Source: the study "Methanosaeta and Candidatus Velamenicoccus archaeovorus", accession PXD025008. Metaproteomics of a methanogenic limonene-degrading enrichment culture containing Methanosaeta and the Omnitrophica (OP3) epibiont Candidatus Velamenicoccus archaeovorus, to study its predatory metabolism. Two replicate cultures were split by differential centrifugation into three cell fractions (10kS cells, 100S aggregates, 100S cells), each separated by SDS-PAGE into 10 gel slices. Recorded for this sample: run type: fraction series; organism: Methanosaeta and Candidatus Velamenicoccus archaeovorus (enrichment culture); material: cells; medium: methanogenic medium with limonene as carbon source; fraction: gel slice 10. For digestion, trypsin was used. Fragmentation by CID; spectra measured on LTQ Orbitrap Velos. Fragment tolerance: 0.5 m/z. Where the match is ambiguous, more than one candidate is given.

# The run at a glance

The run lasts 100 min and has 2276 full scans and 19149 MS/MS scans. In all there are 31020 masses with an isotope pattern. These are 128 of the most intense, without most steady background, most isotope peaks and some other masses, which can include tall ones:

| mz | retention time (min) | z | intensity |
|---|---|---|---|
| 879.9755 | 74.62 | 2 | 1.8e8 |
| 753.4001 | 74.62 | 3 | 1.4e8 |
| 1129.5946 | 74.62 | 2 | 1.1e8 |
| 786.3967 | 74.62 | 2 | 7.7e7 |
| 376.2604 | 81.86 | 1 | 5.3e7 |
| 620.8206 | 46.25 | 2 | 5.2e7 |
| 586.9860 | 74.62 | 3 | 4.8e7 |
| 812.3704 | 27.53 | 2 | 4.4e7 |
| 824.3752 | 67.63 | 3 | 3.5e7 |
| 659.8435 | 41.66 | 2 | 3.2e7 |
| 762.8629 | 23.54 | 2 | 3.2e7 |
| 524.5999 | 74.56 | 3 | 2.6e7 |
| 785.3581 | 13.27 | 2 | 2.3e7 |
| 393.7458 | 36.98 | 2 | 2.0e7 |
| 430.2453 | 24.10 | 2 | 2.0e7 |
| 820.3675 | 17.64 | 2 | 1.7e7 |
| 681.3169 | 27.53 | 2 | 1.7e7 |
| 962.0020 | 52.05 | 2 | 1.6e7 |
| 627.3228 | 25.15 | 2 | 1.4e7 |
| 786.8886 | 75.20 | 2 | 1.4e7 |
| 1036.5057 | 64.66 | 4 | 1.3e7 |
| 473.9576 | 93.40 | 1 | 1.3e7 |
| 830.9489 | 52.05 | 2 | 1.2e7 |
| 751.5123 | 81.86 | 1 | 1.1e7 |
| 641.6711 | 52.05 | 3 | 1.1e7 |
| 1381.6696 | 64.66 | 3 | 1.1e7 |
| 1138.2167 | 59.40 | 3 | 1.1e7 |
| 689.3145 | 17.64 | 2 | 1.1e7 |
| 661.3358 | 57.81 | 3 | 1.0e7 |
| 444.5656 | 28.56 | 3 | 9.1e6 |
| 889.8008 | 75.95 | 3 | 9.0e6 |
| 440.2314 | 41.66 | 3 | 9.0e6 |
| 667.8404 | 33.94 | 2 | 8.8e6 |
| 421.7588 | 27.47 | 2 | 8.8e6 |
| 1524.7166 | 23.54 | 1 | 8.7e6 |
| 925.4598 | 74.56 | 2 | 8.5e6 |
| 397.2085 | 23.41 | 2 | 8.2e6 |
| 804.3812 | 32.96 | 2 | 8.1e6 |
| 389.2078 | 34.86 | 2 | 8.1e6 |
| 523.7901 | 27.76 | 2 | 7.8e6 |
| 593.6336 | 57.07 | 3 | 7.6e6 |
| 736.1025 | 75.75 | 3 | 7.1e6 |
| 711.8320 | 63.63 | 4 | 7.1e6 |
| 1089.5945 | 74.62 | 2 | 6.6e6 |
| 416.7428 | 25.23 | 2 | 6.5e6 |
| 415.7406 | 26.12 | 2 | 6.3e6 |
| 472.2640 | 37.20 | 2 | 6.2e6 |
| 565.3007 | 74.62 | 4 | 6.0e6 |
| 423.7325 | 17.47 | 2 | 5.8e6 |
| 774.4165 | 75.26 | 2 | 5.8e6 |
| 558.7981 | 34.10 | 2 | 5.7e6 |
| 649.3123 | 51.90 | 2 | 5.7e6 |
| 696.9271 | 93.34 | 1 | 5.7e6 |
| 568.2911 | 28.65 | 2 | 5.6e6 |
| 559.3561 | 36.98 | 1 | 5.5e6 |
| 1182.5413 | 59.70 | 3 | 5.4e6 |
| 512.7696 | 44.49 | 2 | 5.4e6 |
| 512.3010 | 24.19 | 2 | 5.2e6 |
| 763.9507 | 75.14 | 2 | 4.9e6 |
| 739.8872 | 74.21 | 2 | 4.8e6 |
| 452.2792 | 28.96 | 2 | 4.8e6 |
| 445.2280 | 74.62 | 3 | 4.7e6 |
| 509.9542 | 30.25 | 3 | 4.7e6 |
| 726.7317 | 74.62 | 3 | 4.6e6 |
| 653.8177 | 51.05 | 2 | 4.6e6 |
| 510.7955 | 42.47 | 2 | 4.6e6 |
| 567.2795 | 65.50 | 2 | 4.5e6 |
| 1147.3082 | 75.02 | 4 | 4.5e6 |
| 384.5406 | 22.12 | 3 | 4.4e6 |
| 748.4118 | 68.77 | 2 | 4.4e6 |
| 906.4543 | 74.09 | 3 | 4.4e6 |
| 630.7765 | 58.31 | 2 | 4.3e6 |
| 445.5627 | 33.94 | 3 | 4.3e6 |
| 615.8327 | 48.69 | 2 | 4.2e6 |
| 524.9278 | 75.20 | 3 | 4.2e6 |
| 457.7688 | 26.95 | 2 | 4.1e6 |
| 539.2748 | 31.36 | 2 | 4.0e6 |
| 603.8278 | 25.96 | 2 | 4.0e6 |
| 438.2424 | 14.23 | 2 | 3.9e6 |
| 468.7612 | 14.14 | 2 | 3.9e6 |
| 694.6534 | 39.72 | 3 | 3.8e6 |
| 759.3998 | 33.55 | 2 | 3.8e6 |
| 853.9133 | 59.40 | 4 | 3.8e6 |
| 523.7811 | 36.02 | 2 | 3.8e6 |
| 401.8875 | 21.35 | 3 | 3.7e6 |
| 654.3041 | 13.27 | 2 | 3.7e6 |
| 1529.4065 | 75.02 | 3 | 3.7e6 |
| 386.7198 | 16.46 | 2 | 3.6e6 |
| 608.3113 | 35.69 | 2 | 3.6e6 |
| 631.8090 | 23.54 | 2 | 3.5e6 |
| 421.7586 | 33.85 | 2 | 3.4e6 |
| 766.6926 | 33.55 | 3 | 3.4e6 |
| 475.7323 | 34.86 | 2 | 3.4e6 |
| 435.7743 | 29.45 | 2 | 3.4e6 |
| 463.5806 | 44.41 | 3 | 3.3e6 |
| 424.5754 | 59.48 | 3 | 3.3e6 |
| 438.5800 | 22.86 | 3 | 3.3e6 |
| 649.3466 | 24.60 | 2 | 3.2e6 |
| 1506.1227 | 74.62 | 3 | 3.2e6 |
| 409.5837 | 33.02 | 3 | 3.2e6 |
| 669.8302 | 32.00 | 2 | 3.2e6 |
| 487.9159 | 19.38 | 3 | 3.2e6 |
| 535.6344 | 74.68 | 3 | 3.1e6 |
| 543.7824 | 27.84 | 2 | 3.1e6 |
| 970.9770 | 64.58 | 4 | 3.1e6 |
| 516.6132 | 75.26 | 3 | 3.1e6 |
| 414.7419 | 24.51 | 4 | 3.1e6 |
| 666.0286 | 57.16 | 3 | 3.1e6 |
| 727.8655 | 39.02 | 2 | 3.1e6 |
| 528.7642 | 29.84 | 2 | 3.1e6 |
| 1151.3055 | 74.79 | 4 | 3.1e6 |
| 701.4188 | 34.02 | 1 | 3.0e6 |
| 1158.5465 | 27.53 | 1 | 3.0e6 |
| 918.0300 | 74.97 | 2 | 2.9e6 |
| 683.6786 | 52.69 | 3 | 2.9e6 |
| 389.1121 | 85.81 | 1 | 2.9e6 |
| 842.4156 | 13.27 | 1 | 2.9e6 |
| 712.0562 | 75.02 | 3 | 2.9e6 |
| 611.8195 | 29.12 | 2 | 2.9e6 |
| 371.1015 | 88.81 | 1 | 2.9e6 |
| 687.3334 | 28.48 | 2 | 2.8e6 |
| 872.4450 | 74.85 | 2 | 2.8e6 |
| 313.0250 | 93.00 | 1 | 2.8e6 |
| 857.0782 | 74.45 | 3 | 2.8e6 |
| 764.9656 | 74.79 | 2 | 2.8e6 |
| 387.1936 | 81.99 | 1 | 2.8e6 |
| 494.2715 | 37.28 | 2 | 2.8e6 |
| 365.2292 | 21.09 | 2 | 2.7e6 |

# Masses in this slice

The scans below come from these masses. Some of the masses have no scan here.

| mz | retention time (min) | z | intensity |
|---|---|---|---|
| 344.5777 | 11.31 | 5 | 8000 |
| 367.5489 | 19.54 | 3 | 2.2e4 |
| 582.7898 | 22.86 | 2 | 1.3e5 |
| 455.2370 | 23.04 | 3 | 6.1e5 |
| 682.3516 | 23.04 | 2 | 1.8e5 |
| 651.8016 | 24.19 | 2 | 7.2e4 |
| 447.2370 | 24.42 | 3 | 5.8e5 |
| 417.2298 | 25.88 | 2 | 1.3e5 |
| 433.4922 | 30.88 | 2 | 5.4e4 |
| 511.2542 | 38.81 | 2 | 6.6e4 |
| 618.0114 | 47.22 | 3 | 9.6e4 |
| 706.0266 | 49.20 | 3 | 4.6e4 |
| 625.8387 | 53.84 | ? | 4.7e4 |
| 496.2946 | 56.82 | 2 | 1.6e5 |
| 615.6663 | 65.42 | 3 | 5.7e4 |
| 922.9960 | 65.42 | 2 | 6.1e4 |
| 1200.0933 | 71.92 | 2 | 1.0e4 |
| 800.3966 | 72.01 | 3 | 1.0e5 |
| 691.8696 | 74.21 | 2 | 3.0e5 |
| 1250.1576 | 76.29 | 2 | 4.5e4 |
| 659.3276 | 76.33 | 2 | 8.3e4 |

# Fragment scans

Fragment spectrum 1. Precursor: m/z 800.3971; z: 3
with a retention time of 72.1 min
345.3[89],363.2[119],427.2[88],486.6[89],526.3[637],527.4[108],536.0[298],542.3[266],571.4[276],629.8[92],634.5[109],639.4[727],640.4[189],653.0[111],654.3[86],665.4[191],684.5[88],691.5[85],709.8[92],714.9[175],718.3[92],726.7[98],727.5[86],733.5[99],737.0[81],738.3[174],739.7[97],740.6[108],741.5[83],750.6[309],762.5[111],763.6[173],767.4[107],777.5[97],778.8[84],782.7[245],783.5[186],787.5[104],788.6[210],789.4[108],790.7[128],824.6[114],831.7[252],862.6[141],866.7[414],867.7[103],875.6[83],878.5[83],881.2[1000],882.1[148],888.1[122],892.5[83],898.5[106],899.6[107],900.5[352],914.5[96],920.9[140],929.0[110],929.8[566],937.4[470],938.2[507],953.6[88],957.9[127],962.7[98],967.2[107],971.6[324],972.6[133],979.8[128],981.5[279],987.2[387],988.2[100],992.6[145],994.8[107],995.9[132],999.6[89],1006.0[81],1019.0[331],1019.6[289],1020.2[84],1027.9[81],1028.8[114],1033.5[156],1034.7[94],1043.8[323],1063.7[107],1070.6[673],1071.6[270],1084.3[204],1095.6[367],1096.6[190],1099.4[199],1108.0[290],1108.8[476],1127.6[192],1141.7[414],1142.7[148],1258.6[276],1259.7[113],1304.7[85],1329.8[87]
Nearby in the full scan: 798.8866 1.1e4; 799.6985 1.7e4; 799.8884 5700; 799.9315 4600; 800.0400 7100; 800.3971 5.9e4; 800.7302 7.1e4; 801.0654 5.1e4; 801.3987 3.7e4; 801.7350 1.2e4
First choice: AIELDPNFAVAYNDAGVLYESK
Confidence: 99%
Peak identities: 363.2 = y3, 526.3 = y4, 866.7 = y8, 981.5 = y9, 1095.6 = y10, 1258.6 = y11, 629.8 = y11^2+, 665.4 = y12^2+, 714.9 = y13^2+, 750.6 = y14^2+, 929.8 = y17^2+, 987.2 = y18^2+, 1043.8 = y19^2+, 1108.0 = y20^2+, 427.2 = b4, 542.3 = b5, 900.5 = b8, 971.6 = b9, 1070.6 = b10, 1141.7 = b11, 571.4 = b11^2+, 1304.7 = b12, 653.0 = b12^2+, 767.4 = b14^2+, 831.7 = b16^2+, 937.4 = b18^2+, 1019.0 = b19^2+, 345.3 = y3-18, 639.4 = y5 or b6, 881.2 = y16^2+ or b17^2+, 527.4 = y4 isotope, 867.7 = y8 isotope, 972.6 = b9 isotope, 1071.6 = b10 isotope, 1096.6 = y10 isotope, 1142.7 = b11 isotope, 1259.7 = y11 isotope

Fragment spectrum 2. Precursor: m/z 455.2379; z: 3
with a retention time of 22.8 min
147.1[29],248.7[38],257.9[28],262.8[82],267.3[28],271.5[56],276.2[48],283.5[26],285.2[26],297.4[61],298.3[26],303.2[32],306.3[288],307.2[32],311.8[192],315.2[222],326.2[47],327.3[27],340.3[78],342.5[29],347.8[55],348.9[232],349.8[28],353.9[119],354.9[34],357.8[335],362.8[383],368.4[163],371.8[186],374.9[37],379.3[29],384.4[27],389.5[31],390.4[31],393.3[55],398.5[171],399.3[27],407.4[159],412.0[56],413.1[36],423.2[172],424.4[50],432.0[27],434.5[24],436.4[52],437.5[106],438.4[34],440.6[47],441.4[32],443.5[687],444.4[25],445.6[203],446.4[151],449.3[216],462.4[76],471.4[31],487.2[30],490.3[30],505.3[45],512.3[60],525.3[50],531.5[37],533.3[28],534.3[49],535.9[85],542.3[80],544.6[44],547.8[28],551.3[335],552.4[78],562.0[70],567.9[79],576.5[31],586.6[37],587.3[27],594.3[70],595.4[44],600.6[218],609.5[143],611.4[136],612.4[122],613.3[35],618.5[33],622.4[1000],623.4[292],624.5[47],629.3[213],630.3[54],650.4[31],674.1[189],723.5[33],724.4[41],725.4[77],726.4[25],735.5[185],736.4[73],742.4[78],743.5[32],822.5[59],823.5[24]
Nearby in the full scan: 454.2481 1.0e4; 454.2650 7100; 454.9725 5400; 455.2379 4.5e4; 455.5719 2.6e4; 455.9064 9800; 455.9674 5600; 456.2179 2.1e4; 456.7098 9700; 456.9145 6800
First choice: QRQESIAQFEK
Confidence: 99%
Peak identities: 147.1 = y1, 423.2 = y3, 551.3 = y4, 622.4 = y5, 311.8 = y5^2+, 735.5 = y6, 368.4 = y6^2+, 822.5 = y7, 285.2 = b2, 542.3 = b4, 629.3 = b5, 315.2 = b5^2+, 742.4 = b6, 371.8 = b6^2+, 407.4 = b7^2+, 533.3 = y4-18, 611.4 = b5-18, 306.3 = b5-18^2+, 362.8 = b6-18^2+, 398.5 = b7-18^2+, 535.9 = b9-18^2+, 600.6 = b10-18^2+, 609.5 = b10^2+ or y10-18^2+, 449.3 = precursor-18^3+, 424.4 = y3 isotope, 552.4 = y4 isotope, 623.4 = y5 isotope, 630.3 = b5 isotope, 736.4 = y6 isotope, 743.5 = b6 isotope, 823.5 = y7 isotope

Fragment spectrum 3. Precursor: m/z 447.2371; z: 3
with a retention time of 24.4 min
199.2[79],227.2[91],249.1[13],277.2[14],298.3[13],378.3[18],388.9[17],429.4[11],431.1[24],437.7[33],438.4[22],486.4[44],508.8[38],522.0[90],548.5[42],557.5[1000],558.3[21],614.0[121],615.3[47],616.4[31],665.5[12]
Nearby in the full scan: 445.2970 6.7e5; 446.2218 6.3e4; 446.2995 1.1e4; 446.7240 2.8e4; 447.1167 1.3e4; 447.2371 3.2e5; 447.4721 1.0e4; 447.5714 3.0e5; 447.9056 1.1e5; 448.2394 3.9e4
First choice: ILAATDGSEHGLR
Confidence: 90%
Peak identities: 486.4 = y9^2+, 522.0 = y10^2+, 557.5 = y11^2+, 614.0 = y12^2+, 227.2 = b2, 298.3 = b3, 548.5 = y11-18^2+, 199.2 = a2

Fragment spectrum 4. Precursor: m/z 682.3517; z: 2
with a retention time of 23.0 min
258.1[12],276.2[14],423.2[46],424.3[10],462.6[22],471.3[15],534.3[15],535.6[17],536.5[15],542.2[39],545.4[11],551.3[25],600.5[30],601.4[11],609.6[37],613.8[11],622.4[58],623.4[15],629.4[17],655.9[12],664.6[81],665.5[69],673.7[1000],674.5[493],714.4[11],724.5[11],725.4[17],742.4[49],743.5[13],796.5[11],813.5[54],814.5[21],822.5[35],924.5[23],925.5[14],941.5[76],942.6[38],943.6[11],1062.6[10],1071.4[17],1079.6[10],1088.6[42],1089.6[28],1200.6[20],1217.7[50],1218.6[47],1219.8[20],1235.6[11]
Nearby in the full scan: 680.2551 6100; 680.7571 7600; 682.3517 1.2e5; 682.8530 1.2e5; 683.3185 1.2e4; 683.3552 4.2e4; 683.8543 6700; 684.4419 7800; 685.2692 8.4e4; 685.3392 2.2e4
The same neutral mass as scan 2, in a different charge state and at about the same time. Recurring here: that scan's b4, b5, b6, y3, y4, y5 and y7.
First choice: QRQESIAQFEK
Confidence: 99%
Peak identities: 276.2 = y2, 423.2 = y3, 551.3 = y4, 622.4 = y5, 822.5 = y7, 542.2 = b4, 629.4 = b5, 742.4 = b6, 813.5 = b7, 941.5 = b8, 1088.6 = b9, 924.5 = b8-17, 1200.6 = b10-17, 673.7 = precursor-18^2+, 424.3 = y3 isotope, 623.4 = y5 isotope, 743.5 = b6 isotope, 814.5 = b7 isotope, 925.5 = b8-17 isotope, 942.6 = b8 isotope, 1089.6 = b9 isotope

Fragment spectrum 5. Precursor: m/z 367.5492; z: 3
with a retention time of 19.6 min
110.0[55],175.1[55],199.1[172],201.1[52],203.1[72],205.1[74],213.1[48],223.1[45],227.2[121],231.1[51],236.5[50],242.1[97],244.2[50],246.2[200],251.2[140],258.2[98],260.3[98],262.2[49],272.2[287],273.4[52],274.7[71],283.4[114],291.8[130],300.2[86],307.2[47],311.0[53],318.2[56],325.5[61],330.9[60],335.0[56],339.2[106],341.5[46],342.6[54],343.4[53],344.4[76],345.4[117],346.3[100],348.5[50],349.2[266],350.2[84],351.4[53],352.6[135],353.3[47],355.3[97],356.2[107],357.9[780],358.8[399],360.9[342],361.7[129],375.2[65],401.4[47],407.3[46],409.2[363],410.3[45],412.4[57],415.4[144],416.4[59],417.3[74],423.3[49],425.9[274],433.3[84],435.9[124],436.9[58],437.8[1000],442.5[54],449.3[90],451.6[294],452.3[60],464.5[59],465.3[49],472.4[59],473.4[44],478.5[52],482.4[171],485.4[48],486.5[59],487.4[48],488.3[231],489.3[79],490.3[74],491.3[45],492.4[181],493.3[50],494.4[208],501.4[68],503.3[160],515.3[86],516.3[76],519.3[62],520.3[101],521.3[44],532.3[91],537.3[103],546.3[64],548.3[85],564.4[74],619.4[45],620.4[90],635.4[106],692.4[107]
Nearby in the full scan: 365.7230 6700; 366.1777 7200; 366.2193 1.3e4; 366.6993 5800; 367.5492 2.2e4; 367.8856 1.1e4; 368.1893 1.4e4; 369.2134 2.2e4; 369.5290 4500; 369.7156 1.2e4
First choice: HLISLQHPR
Confidence: 99%
Peak identities: 175.1 = y1, 272.2 = y2, 409.2 = y3, 537.3 = y4, 425.9 = y7^2+, 482.4 = y8^2+, 251.2 = b2, 564.4 = b5, 692.4 = b6, 415.4 = b7^2+, 410.3 = y3 isotope

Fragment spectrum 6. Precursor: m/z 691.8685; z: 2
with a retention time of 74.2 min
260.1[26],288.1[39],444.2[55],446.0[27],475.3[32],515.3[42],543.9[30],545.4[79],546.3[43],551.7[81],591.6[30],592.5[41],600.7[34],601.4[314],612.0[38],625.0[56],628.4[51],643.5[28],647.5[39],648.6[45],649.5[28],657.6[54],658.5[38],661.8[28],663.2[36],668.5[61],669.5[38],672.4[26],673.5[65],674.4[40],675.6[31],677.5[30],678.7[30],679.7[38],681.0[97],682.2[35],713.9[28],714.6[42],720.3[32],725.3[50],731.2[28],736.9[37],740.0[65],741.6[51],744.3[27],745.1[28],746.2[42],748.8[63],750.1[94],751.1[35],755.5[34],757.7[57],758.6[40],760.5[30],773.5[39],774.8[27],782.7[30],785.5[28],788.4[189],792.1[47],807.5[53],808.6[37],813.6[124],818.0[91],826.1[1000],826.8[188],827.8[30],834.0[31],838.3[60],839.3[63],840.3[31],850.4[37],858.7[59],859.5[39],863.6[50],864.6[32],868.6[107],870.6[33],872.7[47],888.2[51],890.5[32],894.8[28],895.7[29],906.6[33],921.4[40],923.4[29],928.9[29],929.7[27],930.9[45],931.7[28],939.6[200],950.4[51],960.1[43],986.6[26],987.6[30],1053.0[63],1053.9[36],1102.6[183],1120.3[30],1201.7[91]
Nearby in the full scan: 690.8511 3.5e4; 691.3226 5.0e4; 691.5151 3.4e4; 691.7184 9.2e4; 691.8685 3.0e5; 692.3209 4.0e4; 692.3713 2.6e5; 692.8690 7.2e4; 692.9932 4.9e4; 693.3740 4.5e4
First choice: AQSLGGQLLAYVY
Confidence: 90%
Peak identities: 444.2 = y3, 515.3 = y4, 628.4 = y5, 868.6 = b9, 939.6 = b10, 1102.6 = b11, 1201.7 = b12

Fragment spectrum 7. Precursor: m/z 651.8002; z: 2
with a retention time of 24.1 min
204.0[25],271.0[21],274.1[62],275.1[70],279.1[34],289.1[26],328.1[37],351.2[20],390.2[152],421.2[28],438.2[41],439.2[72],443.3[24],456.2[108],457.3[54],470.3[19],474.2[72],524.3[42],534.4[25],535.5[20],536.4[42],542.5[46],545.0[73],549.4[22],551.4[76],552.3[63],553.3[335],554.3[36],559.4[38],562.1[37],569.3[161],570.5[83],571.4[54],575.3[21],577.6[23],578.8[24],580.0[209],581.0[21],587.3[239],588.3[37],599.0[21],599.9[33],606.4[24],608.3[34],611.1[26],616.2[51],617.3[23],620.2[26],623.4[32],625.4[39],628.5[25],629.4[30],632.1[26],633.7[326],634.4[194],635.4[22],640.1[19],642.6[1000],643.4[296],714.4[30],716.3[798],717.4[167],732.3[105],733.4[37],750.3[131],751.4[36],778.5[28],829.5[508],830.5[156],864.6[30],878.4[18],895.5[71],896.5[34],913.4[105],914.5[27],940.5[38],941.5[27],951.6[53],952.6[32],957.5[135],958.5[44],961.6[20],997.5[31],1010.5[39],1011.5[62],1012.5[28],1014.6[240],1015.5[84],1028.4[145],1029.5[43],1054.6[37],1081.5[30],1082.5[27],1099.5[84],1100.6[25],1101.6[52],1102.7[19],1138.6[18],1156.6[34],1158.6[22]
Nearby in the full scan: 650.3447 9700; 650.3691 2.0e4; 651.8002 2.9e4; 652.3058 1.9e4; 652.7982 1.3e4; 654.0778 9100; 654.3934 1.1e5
First choice: SGGSGQIYYDAGK
Confidence: 99%
Peak identities: 275.1 = y3, 390.2 = y4, 553.3 = y5, 716.3 = y6, 829.5 = y7, 957.5 = y8, 1014.6 = y9, 1101.6 = y10, 1158.6 = y11, 580.0 = y11^2+, 289.1 = b4, 474.2 = b6, 587.3 = b7, 750.3 = b8, 913.4 = b9, 1028.4 = b10, 1099.5 = b11, 1156.6 = b12, 940.5 = y8-17, 997.5 = y9-17, 328.1 = b5-18, 456.2 = b6-18, 569.3 = b7-18, 732.3 = b8-18, 895.5 = b9-18, 1010.5 = b10-18, 1011.5 = b10-17, 1081.5 = b11-18, 1138.6 = b12-18, 559.4 = a7, 642.6 = precursor-18^2+, 554.3 = y5 isotope, 588.3 = b7 isotope, 717.4 = y6 isotope, 751.4 = b8 isotope, 830.5 = y7 isotope, 914.5 = b9 isotope, 941.5 = y8-17 isotope, 958.5 = y8 isotope, 1012.5 = b10-17 isotope, 1015.5 = y9 isotope, 1029.5 = b10 isotope, 1100.6 = b11 isotope, 1102.7 = y10 isotope

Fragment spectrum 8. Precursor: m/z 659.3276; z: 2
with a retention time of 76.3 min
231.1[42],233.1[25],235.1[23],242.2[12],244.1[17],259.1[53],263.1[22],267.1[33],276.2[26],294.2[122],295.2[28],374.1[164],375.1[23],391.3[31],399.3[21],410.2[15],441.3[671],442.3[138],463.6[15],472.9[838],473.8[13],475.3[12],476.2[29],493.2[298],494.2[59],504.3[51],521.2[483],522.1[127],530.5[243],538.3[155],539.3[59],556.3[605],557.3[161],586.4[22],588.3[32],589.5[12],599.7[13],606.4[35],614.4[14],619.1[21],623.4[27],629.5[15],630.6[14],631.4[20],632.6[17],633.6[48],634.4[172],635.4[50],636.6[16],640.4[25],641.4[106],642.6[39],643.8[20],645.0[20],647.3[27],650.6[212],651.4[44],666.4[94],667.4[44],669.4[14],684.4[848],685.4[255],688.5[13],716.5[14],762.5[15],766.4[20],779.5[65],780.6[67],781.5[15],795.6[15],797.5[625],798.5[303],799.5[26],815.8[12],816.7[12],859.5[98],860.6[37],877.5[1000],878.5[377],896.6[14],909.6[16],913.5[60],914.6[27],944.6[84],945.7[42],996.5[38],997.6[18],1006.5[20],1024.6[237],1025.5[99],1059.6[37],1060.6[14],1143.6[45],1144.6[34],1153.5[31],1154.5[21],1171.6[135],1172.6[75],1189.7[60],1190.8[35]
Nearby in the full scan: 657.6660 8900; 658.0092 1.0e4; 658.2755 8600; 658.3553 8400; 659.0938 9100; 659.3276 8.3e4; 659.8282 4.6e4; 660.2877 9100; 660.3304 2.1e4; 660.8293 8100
First choice: (pyro)-QFDFLKDFFK
Confidence: 99%
Peak identities: 294.2 = y2, 441.3 = y3, 556.3 = y4, 684.4 = y5, 797.5 = y6, 399.3 = y6^2+, 944.6 = y7, 472.9 = y7^2+, 1059.6 = y8, 530.5 = y8^2+, 259.1 = b2, 374.1 = b3, 521.2 = b4, 634.4 = b5, 877.5 = b7, 1024.6 = b8, 1171.6 = b9, 276.2 = y2-18, 538.3 = y4-18, 666.4 = y5-18, 779.5 = y6-18, 1189.7 = y9-17, 504.3 = b4-17, 859.5 = b7-18, 1153.5 = b9-18, 231.1 = a2, 493.2 = a4, 996.5 = a8, 1143.6 = a9, 650.6 = precursor-18^2+, 375.1 = b3 isotope, 442.3 = y3 isotope, 522.1 = b4 isotope, 557.3 = y4 isotope, 635.4 = b5 isotope, 685.4 = y5 isotope, 798.5 = y6 isotope, 878.5 = b7 isotope, 945.7 = y7 isotope, 1025.5 = b8 isotope, 1060.6 = y8 isotope, 1172.6 = b9 isotope, 1190.8 = y9-17 isotope

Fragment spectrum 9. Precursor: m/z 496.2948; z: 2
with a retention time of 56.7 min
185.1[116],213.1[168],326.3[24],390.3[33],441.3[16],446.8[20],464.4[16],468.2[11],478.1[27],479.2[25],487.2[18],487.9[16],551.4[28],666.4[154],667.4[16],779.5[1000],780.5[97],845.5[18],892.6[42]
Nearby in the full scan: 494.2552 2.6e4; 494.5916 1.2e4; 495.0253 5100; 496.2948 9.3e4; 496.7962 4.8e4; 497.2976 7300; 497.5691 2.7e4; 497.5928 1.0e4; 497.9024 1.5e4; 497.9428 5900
First choice: VLLDSFGIK
Confidence: 99%
Peak identities: 551.4 = y5, 666.4 = y6, 779.5 = y7, 390.3 = y7^2+, 892.6 = y8, 213.1 = b2, 326.3 = b3, 441.3 = b4, 845.5 = b8, 185.1 = a2, 667.4 = y6 isotope, 780.5 = y7 isotope

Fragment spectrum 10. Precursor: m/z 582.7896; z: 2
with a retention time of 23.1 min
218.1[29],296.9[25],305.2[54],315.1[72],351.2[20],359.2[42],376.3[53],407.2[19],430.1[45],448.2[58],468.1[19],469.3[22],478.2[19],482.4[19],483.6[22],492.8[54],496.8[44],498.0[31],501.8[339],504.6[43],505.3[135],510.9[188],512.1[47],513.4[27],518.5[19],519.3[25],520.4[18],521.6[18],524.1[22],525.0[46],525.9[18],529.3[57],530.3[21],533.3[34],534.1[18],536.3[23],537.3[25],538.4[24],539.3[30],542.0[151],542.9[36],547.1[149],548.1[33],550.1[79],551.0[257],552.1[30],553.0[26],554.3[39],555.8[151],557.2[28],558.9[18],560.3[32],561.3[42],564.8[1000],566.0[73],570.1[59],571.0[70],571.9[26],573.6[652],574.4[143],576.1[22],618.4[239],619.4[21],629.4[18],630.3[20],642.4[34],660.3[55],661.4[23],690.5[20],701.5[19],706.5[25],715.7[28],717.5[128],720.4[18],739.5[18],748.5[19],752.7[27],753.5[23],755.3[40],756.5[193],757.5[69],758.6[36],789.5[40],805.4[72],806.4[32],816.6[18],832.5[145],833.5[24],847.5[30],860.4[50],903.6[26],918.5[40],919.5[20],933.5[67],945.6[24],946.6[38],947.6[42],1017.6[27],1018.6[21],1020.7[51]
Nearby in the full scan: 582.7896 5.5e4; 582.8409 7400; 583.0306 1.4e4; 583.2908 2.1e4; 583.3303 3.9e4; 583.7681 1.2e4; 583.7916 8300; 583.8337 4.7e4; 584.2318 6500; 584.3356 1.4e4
First choice: GSSTDVIEASAK
Confidence: 99%
Peak identities: 218.1 = y2, 376.3 = y4, 505.3 = y5, 618.4 = y6, 717.5 = y7, 832.5 = y8, 933.5 = y9, 1020.7 = y10, 510.9 = y10^2+, 448.2 = b5, 660.3 = b7, 789.5 = b8, 860.4 = b9, 501.8 = y10-18^2+, 315.1 = b4-18, 529.3 = b6-18, 642.4 = b7-18, 573.6 = precursor-18^2+, 530.3 = b6-18 isotope, 619.4 = y6 isotope, 661.4 = b7 isotope, 833.5 = y8 isotope

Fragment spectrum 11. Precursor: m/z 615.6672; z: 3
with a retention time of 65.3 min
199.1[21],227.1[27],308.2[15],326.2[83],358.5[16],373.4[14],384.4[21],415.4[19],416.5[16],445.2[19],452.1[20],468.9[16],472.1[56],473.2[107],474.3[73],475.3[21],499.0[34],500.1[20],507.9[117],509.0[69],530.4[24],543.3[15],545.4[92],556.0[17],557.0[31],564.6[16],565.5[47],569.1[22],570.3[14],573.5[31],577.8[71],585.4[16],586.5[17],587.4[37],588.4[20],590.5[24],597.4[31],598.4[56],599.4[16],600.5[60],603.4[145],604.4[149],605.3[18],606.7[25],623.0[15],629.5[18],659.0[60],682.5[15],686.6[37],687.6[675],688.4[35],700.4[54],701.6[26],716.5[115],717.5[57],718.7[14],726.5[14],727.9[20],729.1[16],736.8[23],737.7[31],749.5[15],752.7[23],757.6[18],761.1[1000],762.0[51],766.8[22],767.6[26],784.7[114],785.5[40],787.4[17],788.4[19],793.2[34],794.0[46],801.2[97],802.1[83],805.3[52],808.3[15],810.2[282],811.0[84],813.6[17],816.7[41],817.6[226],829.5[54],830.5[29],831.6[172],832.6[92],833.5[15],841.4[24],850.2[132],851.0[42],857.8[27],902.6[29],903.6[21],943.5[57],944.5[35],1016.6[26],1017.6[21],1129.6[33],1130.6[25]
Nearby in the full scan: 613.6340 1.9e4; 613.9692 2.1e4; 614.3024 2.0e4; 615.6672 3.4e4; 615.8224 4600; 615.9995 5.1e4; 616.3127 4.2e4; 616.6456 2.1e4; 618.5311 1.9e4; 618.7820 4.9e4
First choice: KEDTELLNTLNEGLKK
Confidence: 95%
Peak identities: 902.6 = y8, 1016.6 = y9, 565.5 = y10^2+, 686.6 = y12^2+, 603.4 = b5, 716.5 = b6, 829.5 = b7, 943.5 = b8, 784.7 = y7-17, 850.2 = b15^2+ or y15-18^2+, 717.5 = b6 isotope, 785.5 = y7-17 isotope, 830.5 = b7 isotope, 903.6 = y8 isotope, 944.5 = b8 isotope, 1017.6 = y9 isotope

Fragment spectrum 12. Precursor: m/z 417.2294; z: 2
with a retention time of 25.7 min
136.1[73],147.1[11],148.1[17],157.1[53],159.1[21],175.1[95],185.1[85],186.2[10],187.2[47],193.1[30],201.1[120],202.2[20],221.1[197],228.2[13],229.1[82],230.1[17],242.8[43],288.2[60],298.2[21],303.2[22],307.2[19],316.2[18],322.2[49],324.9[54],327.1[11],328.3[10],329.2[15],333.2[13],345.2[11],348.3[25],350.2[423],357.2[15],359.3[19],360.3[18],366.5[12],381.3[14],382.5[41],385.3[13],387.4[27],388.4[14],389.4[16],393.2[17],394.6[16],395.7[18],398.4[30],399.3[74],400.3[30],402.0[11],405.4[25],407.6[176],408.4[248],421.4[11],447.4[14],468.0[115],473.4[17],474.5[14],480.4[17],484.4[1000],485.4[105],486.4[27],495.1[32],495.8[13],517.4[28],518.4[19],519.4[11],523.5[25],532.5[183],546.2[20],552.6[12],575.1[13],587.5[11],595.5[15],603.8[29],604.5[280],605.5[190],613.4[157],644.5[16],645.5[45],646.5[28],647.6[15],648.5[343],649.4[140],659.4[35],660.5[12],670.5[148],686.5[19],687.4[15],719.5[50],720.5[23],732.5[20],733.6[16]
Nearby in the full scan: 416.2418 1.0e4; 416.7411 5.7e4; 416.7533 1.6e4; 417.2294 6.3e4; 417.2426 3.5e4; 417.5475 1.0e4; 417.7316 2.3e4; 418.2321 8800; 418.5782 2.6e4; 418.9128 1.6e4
First choice: YGEPVLR
Confidence: 99%
Peak identities: 175.1 = y1, 288.2 = y2, 387.4 = y3, 484.4 = y4, 242.8 = y4^2+, 613.4 = y5, 670.5 = y6, 221.1 = b2, 350.2 = b3, 659.4 = b6, 157.1 = y1-18, 193.1 = a2, 322.2 = a3, 408.4 = precursor-18^2+, 485.4 = y4 isotope, 660.5 = b6 isotope

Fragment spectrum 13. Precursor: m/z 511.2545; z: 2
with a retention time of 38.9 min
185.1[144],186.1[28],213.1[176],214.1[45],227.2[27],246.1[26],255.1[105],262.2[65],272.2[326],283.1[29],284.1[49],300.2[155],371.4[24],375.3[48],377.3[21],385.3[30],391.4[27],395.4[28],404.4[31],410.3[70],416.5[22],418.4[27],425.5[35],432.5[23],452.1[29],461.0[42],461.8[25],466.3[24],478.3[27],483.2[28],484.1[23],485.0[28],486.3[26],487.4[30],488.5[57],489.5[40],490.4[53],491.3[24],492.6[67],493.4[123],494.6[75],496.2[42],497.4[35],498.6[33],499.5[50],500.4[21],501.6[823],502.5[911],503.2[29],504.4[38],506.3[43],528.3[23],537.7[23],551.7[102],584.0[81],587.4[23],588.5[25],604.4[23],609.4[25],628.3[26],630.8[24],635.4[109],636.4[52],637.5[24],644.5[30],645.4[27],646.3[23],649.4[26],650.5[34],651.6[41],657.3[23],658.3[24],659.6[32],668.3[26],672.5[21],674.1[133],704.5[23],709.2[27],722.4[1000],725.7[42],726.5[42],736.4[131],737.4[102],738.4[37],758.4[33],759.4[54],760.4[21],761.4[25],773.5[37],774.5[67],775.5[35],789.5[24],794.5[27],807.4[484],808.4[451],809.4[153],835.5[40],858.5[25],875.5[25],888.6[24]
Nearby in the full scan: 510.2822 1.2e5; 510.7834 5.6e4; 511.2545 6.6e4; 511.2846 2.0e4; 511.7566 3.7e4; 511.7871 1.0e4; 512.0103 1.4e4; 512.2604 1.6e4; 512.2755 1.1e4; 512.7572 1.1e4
First choice: WISEEMVK
Confidence: 99%
Peak identities: 377.3 = y3, 506.3 = y4, 635.4 = y5, 722.4 = y6, 835.5 = y7, 300.2 = b2, 875.5 = b7, 758.4 = b6-18, 272.2 = a2, 502.5 = precursor-18^2+, 636.4 = y5 isotope

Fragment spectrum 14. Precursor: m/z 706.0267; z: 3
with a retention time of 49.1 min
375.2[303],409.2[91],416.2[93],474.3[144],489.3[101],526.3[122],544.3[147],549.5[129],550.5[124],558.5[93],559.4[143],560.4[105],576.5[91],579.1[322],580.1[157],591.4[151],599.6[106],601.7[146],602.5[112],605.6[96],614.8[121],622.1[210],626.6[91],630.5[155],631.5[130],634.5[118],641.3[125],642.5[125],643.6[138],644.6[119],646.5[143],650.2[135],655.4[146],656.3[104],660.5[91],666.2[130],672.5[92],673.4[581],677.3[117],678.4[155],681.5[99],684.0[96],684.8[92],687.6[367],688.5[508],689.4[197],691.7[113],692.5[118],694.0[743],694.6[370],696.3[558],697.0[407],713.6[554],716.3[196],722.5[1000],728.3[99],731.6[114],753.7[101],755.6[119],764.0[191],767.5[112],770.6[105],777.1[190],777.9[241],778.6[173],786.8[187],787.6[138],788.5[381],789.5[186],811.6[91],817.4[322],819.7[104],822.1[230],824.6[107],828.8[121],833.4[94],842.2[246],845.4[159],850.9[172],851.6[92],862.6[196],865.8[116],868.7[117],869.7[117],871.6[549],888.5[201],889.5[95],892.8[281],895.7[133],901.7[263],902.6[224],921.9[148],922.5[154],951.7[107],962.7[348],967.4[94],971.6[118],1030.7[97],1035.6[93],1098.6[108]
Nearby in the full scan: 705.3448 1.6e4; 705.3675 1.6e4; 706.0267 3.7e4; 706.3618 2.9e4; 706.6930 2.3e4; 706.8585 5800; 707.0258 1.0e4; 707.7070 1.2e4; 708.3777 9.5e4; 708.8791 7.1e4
First choice: GADATQEPPTFLATNQVTVR
Confidence: 99%
Peak identities: 375.2 = y3, 474.3 = y4, 716.3 = y6, 817.4 = y7, 888.5 = y8, 722.5 = y13^2+, 901.7 = y16^2+, 416.2 = b5, 544.3 = b6, 673.4 = b7, 558.5 = b11^2+, 614.8 = b12^2+, 822.1 = b16^2+, 871.6 = b17^2+, 971.6 = b19^2+, 962.7 = b19-18^2+, 889.5 = y8 isotope

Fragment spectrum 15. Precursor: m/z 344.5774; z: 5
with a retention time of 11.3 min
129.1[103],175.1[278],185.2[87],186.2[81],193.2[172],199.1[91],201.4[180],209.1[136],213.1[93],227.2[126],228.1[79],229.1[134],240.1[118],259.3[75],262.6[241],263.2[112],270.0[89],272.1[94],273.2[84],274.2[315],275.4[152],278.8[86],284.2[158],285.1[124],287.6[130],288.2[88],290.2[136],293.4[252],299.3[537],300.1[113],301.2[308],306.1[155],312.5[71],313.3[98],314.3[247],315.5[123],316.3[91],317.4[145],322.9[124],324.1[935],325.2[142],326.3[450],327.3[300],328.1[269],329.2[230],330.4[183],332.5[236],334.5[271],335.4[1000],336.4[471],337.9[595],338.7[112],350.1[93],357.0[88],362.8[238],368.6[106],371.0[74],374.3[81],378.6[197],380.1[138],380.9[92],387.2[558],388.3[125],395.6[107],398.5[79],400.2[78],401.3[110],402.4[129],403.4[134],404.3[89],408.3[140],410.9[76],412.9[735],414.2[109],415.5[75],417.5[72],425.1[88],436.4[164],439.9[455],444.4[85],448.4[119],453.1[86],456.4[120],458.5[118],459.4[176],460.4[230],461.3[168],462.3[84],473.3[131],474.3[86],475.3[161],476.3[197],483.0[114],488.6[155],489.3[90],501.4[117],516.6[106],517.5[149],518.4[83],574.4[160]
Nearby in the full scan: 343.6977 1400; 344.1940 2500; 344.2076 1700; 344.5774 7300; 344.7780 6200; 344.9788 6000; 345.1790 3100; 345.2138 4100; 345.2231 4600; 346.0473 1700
First choice: AHDEKNEAHIGDKVR
Confidence: 99%
Peak identities: 175.1 = y1, 274.2 = y2, 259.3 = y4^2+, 574.4 = y5, 209.1 = b2, 324.1 = b3, 453.1 = b4, 299.3 = y8^3+ or b8^3+, 412.9 = y7^2+ or b7^2+, 448.4 = y8^2+ or b8^2+

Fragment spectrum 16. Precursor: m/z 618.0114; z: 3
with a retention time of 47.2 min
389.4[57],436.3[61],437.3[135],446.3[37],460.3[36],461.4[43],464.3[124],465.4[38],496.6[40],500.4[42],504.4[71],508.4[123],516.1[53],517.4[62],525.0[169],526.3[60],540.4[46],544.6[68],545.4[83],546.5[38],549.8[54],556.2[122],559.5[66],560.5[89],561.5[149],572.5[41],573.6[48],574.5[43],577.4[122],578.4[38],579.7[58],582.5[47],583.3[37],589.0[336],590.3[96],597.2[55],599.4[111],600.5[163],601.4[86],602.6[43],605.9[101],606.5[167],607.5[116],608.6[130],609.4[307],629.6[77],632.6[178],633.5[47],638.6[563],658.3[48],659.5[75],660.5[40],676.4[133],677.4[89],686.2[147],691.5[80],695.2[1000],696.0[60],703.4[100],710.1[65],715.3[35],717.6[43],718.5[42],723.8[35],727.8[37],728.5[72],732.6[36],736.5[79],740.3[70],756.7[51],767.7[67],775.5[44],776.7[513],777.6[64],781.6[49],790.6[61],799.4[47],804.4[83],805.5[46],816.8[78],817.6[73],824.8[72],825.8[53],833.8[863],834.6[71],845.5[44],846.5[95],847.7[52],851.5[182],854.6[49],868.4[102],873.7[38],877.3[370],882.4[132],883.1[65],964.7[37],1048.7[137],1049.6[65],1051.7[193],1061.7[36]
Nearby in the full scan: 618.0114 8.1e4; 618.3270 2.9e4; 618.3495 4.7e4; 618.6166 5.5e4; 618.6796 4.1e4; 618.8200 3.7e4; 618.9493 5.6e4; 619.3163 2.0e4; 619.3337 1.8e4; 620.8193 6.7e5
First choice: VSNYIVKPFTAATLAEK
Confidence: 99%
Peak identities: 460.3 = y4, 561.5 = y5, 632.6 = y6, 703.4 = y7, 589.0 = y11^2+, 638.6 = y12^2+, 695.2 = y13^2+, 776.7 = y14^2+, 833.8 = y15^2+, 556.2 = y15^3+, 877.3 = y16^2+, 464.3 = b4, 577.4 = b5, 676.4 = b6, 686.2 = y13-18^2+, 446.3 = b4-18, 525.0 = y10^2+ or b9^2+, 804.4 = y8 or b7, 1048.7 = y10 or b9, 465.4 = b4 isotope, 578.4 = b5 isotope, 633.5 = y6 isotope

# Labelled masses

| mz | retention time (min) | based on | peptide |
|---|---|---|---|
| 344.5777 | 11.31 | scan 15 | AHDEKNEAHIGDKVR |
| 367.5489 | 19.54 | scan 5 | HLISLQHPR |
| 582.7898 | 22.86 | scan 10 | GSSTDVIEASAK |
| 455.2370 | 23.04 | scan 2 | QRQESIAQFEK |
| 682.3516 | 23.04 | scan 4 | QRQESIAQFEK |
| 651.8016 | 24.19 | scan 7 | SGGSGQIYYDAGK |
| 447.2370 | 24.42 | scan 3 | ILAATDGSEHGLR |
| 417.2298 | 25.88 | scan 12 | YGEPVLR |
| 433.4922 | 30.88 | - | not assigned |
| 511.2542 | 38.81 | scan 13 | WISEEMVK |
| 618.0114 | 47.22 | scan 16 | VSNYIVKPFTAATLAEK |
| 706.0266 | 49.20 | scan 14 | GADATQEPPTFLATNQVTVR |
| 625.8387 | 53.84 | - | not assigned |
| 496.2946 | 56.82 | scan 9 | VLLDSFGIK |
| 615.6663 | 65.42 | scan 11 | KEDTELLNTLNEGLKK |
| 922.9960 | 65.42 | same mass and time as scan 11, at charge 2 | KEDTELLNTLNEGLKK |
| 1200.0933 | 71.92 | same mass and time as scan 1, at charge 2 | AIELDPNFAVAYNDAGVLYESK |
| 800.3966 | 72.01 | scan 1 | AIELDPNFAVAYNDAGVLYESK |
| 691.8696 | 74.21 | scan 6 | AQSLGGQLLAYVY |
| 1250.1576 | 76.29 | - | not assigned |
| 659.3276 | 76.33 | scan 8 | (pyro)-QFDFLKDFFK |